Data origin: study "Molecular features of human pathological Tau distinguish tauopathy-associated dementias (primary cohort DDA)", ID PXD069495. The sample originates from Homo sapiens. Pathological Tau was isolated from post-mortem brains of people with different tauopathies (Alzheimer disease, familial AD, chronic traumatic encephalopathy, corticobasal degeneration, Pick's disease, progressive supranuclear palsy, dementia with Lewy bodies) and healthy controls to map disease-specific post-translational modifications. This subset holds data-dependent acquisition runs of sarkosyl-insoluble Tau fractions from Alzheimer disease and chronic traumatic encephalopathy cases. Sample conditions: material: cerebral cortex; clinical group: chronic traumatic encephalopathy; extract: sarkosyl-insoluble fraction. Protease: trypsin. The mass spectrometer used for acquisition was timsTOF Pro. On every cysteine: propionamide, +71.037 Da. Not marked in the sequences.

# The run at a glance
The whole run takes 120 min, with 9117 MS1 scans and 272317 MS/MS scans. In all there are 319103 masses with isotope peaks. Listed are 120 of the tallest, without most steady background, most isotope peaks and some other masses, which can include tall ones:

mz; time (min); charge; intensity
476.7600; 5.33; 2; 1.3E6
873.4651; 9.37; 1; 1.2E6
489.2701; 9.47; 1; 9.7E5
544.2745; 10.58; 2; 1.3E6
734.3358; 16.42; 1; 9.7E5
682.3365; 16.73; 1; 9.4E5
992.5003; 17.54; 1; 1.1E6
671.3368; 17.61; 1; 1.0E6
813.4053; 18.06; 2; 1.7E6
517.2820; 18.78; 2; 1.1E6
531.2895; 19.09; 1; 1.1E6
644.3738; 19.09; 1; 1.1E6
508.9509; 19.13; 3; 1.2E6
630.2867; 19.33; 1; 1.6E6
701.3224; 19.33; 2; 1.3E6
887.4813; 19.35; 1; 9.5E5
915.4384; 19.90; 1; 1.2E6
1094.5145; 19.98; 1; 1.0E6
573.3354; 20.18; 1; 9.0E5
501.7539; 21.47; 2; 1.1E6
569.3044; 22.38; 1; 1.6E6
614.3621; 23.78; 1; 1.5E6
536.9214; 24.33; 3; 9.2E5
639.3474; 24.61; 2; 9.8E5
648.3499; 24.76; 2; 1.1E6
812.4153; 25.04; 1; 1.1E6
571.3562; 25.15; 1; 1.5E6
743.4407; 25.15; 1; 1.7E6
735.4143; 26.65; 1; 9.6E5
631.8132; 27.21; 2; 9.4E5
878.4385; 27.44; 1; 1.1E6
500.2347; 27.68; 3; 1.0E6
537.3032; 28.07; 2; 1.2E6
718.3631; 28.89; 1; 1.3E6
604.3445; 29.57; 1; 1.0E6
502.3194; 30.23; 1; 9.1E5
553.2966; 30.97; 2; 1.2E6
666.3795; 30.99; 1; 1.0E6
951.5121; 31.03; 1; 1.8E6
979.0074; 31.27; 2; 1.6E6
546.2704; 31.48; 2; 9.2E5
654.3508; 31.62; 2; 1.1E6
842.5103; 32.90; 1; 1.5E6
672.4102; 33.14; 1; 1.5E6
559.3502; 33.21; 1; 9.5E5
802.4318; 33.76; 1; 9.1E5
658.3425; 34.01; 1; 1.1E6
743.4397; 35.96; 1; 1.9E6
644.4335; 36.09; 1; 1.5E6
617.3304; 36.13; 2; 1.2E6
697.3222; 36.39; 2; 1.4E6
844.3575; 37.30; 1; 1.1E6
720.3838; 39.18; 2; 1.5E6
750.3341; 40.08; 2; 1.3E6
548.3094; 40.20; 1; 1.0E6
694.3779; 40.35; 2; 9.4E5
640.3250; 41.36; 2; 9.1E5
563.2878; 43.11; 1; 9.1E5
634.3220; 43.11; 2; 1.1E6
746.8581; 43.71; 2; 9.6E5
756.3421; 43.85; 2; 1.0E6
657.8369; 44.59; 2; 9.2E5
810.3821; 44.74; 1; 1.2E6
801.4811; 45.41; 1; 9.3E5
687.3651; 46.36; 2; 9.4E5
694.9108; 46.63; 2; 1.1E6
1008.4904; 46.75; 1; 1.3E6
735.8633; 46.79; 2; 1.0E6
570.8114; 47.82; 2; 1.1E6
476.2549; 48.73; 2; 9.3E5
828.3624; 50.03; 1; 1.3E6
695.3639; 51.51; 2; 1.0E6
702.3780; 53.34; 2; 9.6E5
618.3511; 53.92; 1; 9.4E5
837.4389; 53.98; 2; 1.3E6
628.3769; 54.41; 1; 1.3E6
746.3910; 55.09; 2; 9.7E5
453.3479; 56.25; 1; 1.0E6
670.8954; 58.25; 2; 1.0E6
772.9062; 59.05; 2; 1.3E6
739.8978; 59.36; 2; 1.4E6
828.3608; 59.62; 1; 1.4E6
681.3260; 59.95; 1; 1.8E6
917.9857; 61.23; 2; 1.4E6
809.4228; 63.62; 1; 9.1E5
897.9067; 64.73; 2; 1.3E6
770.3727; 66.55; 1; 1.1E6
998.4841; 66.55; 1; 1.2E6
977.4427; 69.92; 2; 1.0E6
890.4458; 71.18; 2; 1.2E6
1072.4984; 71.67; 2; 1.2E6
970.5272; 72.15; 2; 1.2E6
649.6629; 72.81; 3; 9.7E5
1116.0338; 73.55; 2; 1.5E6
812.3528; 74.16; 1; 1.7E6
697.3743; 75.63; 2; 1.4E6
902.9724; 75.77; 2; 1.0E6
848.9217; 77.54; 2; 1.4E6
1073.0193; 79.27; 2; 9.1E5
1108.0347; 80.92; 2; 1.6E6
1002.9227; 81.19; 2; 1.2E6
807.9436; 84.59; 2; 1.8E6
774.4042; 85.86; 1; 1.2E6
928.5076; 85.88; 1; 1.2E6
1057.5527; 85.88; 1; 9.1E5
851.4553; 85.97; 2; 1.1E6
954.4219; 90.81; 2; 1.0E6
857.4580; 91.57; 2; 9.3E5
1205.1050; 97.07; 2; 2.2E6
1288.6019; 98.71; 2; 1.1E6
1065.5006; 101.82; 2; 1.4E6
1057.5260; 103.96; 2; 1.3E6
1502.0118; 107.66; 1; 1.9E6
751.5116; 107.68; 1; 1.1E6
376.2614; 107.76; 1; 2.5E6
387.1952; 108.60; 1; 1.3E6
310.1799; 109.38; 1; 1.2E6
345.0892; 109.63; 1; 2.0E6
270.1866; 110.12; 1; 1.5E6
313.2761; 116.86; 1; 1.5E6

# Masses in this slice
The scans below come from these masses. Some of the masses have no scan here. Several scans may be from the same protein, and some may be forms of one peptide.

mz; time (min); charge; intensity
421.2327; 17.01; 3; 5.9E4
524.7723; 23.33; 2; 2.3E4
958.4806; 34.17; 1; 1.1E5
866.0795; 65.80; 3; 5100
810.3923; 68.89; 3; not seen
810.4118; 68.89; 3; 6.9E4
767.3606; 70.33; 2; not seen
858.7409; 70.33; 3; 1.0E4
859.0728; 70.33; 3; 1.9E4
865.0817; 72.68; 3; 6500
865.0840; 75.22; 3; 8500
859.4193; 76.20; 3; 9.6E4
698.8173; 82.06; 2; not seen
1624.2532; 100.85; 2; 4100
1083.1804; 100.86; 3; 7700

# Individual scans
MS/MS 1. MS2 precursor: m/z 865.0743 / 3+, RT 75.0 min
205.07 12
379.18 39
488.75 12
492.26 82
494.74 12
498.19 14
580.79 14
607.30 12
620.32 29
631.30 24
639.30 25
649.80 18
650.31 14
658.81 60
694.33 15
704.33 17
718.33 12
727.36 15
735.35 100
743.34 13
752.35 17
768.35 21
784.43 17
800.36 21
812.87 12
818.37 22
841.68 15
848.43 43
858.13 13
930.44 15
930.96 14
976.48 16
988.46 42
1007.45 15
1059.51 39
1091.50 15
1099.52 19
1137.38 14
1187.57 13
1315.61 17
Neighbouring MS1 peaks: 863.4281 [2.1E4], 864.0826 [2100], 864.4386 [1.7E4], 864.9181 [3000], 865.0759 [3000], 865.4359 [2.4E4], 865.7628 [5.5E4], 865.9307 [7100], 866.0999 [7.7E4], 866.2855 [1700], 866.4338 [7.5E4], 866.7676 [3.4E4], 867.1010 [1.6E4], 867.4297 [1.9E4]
Plausible peptides:
- YTEHSTVGLAQQWDQLDQLGM(ox)R at M+1 [55%]
- YTEHSTVGLAQQ(deam)WDQLDQLGM(ox)R [35%]
Fragment matches, taking the likeliest candidate:
379.18	y3
492.26	y4
620.32	y5
735.35	y6
848.43	y7
976.48	y8
488.75	y8²⁺
1091.50	y9
639.30	y10²⁺
818.37	b7
988.46	b9
494.74	b9²⁺
1059.51	b10
1187.57	b11
1315.61	b12
718.33	y6-NH3
784.43	y7-CH4SO
607.30	y10-CH4SO²⁺
694.33	y11-H2O²⁺
800.36	b7-H2O
649.80	b12-NH3²⁺

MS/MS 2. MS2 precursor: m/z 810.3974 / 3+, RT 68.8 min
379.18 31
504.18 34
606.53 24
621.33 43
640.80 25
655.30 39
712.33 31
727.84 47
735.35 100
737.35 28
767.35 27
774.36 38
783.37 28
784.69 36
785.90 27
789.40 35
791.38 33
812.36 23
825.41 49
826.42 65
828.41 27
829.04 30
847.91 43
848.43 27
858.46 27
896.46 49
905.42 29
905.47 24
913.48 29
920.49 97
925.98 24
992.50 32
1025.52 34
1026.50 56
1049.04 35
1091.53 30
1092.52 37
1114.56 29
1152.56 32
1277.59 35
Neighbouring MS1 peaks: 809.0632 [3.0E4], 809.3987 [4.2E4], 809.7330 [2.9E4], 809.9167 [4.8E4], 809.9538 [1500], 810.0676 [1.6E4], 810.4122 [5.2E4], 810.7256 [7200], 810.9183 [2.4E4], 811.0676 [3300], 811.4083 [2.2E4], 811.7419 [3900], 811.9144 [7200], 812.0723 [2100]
Plausible peptides:
- TEHSTVGLAQQWDQLDQLGM(ox)R [99%]
Fragment matches:
379.18	y3
735.35	y6
848.43	y7
1091.53	y9
1277.59	y10
767.35	y12²⁺
655.30	b6
712.33	b7
825.41	b8
896.46	b9
1152.56	b11
791.38	b14²⁺
847.91	b15²⁺
905.42	b16²⁺

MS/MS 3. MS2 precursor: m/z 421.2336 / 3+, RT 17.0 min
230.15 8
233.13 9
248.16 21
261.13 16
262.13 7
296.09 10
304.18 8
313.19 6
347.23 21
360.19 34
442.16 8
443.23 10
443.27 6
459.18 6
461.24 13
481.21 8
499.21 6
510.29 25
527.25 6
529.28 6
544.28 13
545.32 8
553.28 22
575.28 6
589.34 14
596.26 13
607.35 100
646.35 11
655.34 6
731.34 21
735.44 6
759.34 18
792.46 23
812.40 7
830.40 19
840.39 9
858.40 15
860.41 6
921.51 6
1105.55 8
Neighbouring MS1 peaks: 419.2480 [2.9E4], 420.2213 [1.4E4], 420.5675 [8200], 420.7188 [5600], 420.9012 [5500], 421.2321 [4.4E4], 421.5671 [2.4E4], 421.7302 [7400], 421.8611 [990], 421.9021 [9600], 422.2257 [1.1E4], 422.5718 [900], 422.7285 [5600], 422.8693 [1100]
Plausible peptides:
- ALS(-h2o)SEGKPYVTK [45%]
- ALSS(-h2o)EGKPYVTK [45%]
Fragment matches, taking the likeliest candidate:
248.16	y2
347.23	y3
510.29	y4
607.35	y5
304.18	y5²⁺
735.44	y6
792.46	y7
921.51	y8
527.25	b6
655.34	b7
230.15	y2-H2O
589.34	y5-H2O
233.13	int PY-CO
261.13	int PY
360.19	int PYV
461.24	int PYVT

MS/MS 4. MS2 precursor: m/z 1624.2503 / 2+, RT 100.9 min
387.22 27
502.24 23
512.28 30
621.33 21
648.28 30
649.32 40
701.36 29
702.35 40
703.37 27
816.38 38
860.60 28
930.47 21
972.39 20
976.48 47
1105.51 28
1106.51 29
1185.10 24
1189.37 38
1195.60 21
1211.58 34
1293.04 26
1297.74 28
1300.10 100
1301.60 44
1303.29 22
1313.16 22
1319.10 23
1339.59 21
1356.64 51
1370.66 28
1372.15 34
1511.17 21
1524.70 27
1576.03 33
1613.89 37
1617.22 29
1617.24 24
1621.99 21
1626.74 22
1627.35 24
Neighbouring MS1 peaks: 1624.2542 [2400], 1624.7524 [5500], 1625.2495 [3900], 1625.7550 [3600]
Plausible peptides:
- SLGYDLPMVEEGEPDPEFEAILDTVDPNR [60%]
Fragment matches:
701.36	y6
816.38	y7
1300.10	y23²⁺
1356.64	y24²⁺
649.32	b6
976.48	b9
1105.51	b10
1106.51	b10+i

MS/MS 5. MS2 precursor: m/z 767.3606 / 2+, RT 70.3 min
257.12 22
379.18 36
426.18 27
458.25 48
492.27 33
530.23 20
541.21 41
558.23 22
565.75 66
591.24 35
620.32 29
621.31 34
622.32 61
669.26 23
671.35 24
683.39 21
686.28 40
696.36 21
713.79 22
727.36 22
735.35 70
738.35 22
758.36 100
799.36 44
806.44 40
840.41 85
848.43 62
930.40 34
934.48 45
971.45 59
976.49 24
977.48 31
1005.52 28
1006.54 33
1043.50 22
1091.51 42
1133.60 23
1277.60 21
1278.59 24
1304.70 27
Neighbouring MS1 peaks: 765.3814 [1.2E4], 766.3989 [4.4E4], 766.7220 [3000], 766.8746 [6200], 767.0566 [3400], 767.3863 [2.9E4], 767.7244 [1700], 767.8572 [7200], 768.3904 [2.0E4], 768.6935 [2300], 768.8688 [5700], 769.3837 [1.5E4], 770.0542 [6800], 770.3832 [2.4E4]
Relative to scan 2, this peptide measures about 895.46 Da lighter. Recurring here: that scan's y3, y6, y7, y9 and y10.
Plausible peptides:
- QQWDQLDQLGM(ox)R [99%]
Fragment matches:
379.18	y3
620.32	y5
735.35	y6
848.43	y7
976.49	y8
1091.51	y9
1277.60	y10
257.12	b2
558.23	b4
426.18	b3-NH3
541.21	b4-NH3
669.26	b5-NH3
758.36	prec-H2O²⁺
1278.59	y10+i

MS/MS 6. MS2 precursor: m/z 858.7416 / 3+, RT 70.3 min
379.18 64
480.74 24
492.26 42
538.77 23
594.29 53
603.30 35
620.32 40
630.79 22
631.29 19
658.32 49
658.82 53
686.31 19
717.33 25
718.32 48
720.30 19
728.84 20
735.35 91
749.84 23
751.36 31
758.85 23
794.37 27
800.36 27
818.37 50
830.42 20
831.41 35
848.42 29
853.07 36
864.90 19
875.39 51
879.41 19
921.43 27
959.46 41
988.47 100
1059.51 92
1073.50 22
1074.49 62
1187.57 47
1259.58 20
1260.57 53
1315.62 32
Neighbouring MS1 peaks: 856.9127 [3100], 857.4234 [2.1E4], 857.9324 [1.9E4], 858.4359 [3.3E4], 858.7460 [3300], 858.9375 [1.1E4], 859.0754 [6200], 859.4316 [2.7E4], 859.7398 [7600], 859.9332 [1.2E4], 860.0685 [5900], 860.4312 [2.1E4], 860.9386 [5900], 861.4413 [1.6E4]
Plausible peptides: unassigned

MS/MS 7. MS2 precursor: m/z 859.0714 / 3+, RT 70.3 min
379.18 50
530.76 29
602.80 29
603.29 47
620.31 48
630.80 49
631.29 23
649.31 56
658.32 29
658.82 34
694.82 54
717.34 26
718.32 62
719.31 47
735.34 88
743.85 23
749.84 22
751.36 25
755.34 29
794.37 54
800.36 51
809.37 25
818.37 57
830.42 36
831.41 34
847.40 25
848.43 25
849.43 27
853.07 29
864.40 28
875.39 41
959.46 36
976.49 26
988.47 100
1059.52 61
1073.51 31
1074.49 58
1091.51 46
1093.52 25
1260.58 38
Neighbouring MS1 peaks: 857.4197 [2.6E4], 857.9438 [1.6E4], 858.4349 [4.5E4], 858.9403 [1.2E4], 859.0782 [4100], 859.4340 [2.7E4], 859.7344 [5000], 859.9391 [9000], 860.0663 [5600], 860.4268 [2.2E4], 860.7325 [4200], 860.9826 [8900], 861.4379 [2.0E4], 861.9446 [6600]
Against scan 2, the neutral mass is about 146.02 Da heavier. Shared peaks include scan 2's y3, y6 and y7. Shifted by that mass, divided by the ion's charge: that scan's b14²⁺ to 864.40 (b15²⁺ here).
Plausible peptides:
- YTEHSTVGLAQQWDQ(-nh3)LDQLGM(ox)R [70%]
Fragment matches:
379.18	y3
620.31	y5
735.34	y6
848.43	y7
959.46	y8
1074.49	y9
1260.58	y10
630.80	y10²⁺
694.82	y11²⁺
794.37	y13²⁺
1091.51	y19²⁺
719.31	b6
818.37	b7
875.39	b8
988.47	b9
1059.52	b10
658.32	b12²⁺
751.36	b13²⁺
864.40	b15²⁺
603.29	y5-NH3
717.34	y6-H2O
718.32	y6-NH3
830.42	y7-H2O
831.41	y7-NH3
749.84	y12-H2O²⁺
800.36	b7-H2O
649.31	b12-H2O²⁺
847.40	a8
853.07	prec-H2O³⁺
658.82	b12²⁺+i
849.43	y7+i

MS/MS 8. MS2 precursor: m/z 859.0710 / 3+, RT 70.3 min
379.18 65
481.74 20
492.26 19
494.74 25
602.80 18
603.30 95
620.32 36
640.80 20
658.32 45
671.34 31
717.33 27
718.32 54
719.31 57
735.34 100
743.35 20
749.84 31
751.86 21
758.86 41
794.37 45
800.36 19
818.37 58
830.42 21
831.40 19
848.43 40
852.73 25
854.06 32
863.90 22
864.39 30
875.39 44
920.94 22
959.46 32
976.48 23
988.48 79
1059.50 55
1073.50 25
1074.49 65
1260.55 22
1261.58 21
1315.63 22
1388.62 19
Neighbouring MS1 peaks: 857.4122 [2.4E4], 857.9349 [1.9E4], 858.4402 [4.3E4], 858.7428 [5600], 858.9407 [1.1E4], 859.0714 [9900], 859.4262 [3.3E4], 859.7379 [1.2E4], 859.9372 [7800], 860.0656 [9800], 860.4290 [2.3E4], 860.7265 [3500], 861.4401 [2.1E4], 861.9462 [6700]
Against scan 2, this peptide measures about 146.02 Da heavier. Recurring here: scan 2's y3, y6 and y7. Moved by the same mass, divided by the ion's charge: scan 2's b14²⁺ to 864.39 (b15²⁺ here), b15²⁺ to 920.94 (b16²⁺ here).
Plausible peptides:
- YTEHSTVGLAQQWDQ(-nh3)LDQLGM(ox)R [70%]
Fragment matches:
379.18	y3
492.26	y4
620.32	y5
735.34	y6
848.43	y7
959.46	y8
1074.49	y9
1260.55	y10
1388.62	y11
758.86	y12²⁺
794.37	y13²⁺
719.31	b6
818.37	b7
875.39	b8
988.48	b9
494.74	b9²⁺
1059.50	b10
1315.63	b12
658.32	b12²⁺
864.39	b15²⁺
920.94	b16²⁺
603.30	y5-NH3
671.34	y6-CH4SO
717.33	y6-H2O
718.32	y6-NH3
830.42	y7-H2O
831.40	y7-NH3
749.84	y12-H2O²⁺
800.36	b7-H2O

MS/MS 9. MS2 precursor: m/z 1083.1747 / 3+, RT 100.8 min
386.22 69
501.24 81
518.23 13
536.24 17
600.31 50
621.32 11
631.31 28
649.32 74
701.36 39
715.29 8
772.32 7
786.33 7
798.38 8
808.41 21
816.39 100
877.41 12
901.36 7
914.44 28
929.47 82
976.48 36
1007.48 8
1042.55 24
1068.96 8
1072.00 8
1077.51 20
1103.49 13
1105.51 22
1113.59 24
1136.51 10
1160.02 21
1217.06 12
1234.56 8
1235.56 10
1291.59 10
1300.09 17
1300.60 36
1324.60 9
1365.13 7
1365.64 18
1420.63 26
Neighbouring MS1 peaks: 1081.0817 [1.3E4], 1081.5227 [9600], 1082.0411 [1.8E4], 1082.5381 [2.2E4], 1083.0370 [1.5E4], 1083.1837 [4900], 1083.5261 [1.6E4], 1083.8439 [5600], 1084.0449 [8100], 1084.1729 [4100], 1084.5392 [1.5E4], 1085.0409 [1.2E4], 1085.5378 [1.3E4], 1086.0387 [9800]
Plausible peptides:
- SLGYDLPMVEEGEPDPEFEAILDTVDPNR [99%]
Fragment matches:
386.22	y3
501.24	y4
600.31	y5
701.36	y6
816.39	y7
929.47	y8
1042.55	y9
1113.59	y10
808.41	y14²⁺
914.44	y16²⁺
1007.48	y18²⁺
1072.00	y19²⁺
1136.51	y20²⁺
1300.09	y23²⁺
536.24	b5
649.32	b6
877.41	b8
976.48	b9
1105.51	b10
1234.56	b11
1291.59	b12
1420.63	b13
798.38	y7-H2O
518.23	b5-H2O
631.31	b6-H2O
621.32	a6
1077.51	prec-NH3³⁺
715.29	int PDPEFE
1235.56	b11+i
1300.60	y23²⁺+i

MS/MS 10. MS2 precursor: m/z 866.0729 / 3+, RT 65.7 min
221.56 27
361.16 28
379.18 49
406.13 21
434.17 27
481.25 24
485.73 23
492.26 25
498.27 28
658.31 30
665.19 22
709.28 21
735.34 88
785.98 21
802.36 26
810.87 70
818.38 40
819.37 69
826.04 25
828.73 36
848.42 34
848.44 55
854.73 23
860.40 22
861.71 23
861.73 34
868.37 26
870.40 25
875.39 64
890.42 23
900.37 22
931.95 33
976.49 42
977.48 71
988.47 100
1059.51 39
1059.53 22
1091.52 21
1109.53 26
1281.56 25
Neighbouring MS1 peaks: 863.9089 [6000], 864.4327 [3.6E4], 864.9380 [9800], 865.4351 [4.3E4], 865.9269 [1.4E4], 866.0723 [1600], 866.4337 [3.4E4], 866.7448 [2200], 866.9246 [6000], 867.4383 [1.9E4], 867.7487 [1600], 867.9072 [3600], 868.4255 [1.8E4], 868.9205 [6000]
Relative to scan 2, the neutral mass is about 167.03 Da heavier. Recurring here: that scan's y3, y6, y7 and y9.
Plausible peptides:
- YTEHSTVGLAQQW(kyn)DQLDQLGM(ox)R [90%]
Fragment matches:
379.18	y3
492.26	y4
735.34	y6
848.44	y7
976.49	y8
1091.52	y9
818.38	b7
875.39	b8
988.47	b9
1059.51	b10
658.31	b12²⁺
810.87	b14²⁺
1109.53	b19²⁺
485.73	b9-H2O²⁺
802.36	b14-NH3²⁺
860.40	prec-NH3³⁺
434.17	int QW(kyn)D

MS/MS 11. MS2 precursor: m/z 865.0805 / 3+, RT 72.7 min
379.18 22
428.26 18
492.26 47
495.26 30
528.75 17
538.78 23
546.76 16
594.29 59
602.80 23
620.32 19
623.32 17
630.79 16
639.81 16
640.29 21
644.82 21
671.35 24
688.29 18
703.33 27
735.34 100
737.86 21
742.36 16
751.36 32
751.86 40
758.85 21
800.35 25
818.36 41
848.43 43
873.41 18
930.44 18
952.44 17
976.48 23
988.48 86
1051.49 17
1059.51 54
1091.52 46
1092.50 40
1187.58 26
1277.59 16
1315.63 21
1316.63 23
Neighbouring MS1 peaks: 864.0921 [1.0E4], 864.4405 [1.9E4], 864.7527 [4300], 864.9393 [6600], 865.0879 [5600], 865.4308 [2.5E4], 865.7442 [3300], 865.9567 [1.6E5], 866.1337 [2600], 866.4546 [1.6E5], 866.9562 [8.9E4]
Plausible peptides:
- YTEHSTVGLAQQWDQLDQLGM(ox)R at M+1 [90%]
Fragment matches:
379.18	y3
492.26	y4
620.32	y5
735.34	y6
848.43	y7
976.48	y8
1091.52	y9
1277.59	y10
703.33	y11²⁺
818.36	b7
988.48	b9
1059.51	b10
1187.58	b11
594.29	b11²⁺
1315.63	b12
751.36	b13²⁺
428.26	y4-CH4SO
671.35	y6-CH4SO
630.79	y10-NH3²⁺
758.85	y12-NH3²⁺
800.35	b7-H2O
742.36	b13-H2O²⁺
751.86	b13²⁺+i
1316.63	b12+i

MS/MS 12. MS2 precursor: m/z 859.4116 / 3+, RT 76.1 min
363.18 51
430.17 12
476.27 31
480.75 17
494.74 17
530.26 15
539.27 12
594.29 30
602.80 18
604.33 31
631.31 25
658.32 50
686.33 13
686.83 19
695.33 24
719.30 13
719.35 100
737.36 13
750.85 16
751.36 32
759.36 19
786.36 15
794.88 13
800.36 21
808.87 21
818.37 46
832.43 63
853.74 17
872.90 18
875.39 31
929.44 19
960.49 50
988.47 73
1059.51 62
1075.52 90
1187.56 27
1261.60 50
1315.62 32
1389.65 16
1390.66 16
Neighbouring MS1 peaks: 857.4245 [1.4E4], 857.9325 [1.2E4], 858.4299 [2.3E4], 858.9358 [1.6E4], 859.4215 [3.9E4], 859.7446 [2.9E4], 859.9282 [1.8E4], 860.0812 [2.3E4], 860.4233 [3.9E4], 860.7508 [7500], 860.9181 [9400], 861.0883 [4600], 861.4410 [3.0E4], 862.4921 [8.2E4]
Compared with scan 10, the neutral mass is about 19.98 Da lighter. Recurring here: scan 10's b7, b8, b9, b10 and b12²⁺.
Plausible peptides:
- YTEHSTVGLAQQWDQLDQLGMR [99%]
Fragment matches:
363.18	y3
476.27	y4
604.33	y5
719.35	y6
832.43	y7
960.49	y8
480.75	y8²⁺
1075.52	y9
1261.60	y10
631.31	y10²⁺
1389.65	y11
695.33	y11²⁺
759.36	y12²⁺
794.88	y13²⁺
719.30	b6
818.37	b7
875.39	b8
988.47	b9
494.74	b9²⁺
1059.51	b10
530.26	b10²⁺
1187.56	b11
594.29	b11²⁺
1315.62	b12
658.32	b12²⁺
751.36	b13²⁺
808.87	b14²⁺
872.90	b15²⁺
929.44	b16²⁺
686.33	y11-H2O²⁺
686.83	y11-NH3²⁺
750.85	y12-NH3²⁺
786.36	y13-NH3²⁺
800.36	b7-H2O
853.74	prec-NH3³⁺
430.17	int QWD
1390.66	y11+i

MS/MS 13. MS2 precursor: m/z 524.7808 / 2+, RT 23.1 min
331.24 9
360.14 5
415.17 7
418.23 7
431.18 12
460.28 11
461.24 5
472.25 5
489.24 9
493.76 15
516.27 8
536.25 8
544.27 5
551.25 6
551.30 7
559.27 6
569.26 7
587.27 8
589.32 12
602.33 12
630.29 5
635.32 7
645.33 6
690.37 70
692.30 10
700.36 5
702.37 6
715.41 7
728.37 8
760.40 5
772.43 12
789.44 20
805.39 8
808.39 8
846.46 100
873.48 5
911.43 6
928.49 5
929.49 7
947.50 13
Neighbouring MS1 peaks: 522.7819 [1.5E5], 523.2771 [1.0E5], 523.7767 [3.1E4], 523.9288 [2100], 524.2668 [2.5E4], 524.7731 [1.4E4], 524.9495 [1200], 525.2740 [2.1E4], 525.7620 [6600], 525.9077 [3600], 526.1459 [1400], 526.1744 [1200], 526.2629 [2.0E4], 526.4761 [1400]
Plausible peptides:
- TTGVTEEALK [99%]
Fragment matches:
331.24	y3
460.28	y4
589.32	y5
690.37	y6
789.44	y7
846.46	y8
947.50	y9
929.49	y9-H2O
516.27	prec-NH3²⁺
360.14	int TEE
431.18	int TEEA

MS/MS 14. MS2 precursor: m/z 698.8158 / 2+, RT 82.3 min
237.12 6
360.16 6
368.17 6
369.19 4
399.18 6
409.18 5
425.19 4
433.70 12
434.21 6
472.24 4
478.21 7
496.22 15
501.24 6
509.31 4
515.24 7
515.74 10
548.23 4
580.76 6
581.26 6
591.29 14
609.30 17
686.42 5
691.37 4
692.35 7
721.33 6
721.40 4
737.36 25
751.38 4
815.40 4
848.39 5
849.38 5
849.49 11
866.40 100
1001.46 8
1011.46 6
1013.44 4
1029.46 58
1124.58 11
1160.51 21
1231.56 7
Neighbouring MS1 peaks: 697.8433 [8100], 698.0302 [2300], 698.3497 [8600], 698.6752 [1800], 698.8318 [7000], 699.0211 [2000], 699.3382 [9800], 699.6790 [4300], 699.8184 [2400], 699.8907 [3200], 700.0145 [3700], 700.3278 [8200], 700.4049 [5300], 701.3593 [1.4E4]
Plausible peptides:
- DGHVSLQEYMAF [99%]
Fragment matches:
237.12	y2
368.17	y3
409.18	b4
496.22	b5
609.30	b6
737.36	b7
369.19	b7²⁺
866.40	b8
433.70	b8²⁺
1029.46	b9
515.24	b9²⁺
1160.51	b10
580.76	b10²⁺
1231.56	b11
478.21	b5-H2O
591.29	b6-H2O
848.39	b8-H2O
849.38	b8-NH3
425.19	b8-NH3²⁺
1011.46	b9-H2O
581.26	b10²⁺+i

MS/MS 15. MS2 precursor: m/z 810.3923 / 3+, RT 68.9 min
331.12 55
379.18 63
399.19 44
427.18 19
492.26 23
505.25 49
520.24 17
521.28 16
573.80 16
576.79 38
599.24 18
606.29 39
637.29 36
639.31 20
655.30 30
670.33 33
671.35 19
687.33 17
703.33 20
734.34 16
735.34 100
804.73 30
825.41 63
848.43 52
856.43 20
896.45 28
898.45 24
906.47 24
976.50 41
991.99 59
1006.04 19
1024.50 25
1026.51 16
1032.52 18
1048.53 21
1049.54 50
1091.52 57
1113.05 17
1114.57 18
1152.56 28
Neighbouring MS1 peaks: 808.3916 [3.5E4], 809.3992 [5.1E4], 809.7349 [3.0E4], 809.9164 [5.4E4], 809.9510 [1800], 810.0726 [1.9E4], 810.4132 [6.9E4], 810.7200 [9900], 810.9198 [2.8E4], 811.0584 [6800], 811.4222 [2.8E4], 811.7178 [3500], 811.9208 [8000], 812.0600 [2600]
Same precursor as scan 2 and at about the same time. The peaks in common include scan 2's b6, b8, b9, b11, y3, y6, y7 and y9.
Plausible peptides:
- TEHSTVGLAQQWDQLDQLGM(ox)R [99%]
Fragment matches:
379.18	y3
492.26	y4
735.34	y6
848.43	y7
976.50	y8
1091.52	y9
639.31	y10²⁺
703.33	y11²⁺
655.30	b6
825.41	b8
896.45	b9
1024.50	b10
1152.56	b11
576.79	b11²⁺
671.35	y6-CH4SO
637.29	b6-H2O

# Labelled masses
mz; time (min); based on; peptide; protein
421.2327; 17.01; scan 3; ALS(-h2o)SEGKPYVTK (site uncertain); SPTAN1
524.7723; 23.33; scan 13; TTGVTEEALK; SPTAN1
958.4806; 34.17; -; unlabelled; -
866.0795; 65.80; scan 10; YTEHSTVGLAQQW(kyn)DQLDQLGM(ox)R; SPTAN1
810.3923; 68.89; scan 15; TEHSTVGLAQQWDQLDQLGM(ox)R; SPTAN1
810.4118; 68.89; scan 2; TEHSTVGLAQQWDQLDQLGM(ox)R; SPTAN1
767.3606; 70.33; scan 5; QQWDQLDQLGM(ox)R; SPTAN1
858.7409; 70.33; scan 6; unlabelled; -
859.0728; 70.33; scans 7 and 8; YTEHSTVGLAQQWDQ(-nh3)LDQLGM(ox)R (uncertain); SPTAN1, if the peptide is right
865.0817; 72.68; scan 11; YTEHSTVGLAQQWDQLDQLGM(ox)R at M+1; SPTAN1
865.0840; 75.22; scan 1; YTEHSTVGLAQQWDQLDQLGM(ox)R at M+1 (uncertain); SPTAN1
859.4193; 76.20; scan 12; YTEHSTVGLAQQWDQLDQLGMR; SPTAN1
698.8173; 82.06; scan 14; DGHVSLQEYMAF; SPTAN1
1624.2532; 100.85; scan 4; SLGYDLPMVEEGEPDPEFEAILDTVDPNR (uncertain); SPTAN1, if the peptide is right
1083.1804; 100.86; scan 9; SLGYDLPMVEEGEPDPEFEAILDTVDPNR; SPTAN1

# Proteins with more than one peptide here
- Scans 1, 2, 3, 5, 9, 10, 11, 12, 13, 14 and 15: 7 peptides of Spectrin alpha chain, non-erythrocytic 1 (SPTAN1, Q13813). These scans cover residues 2282-2303, 2317-2326, 2354-2394 and 2415-2426 of its 2472 residues. Scans 4, 7 and 8 may belong here too.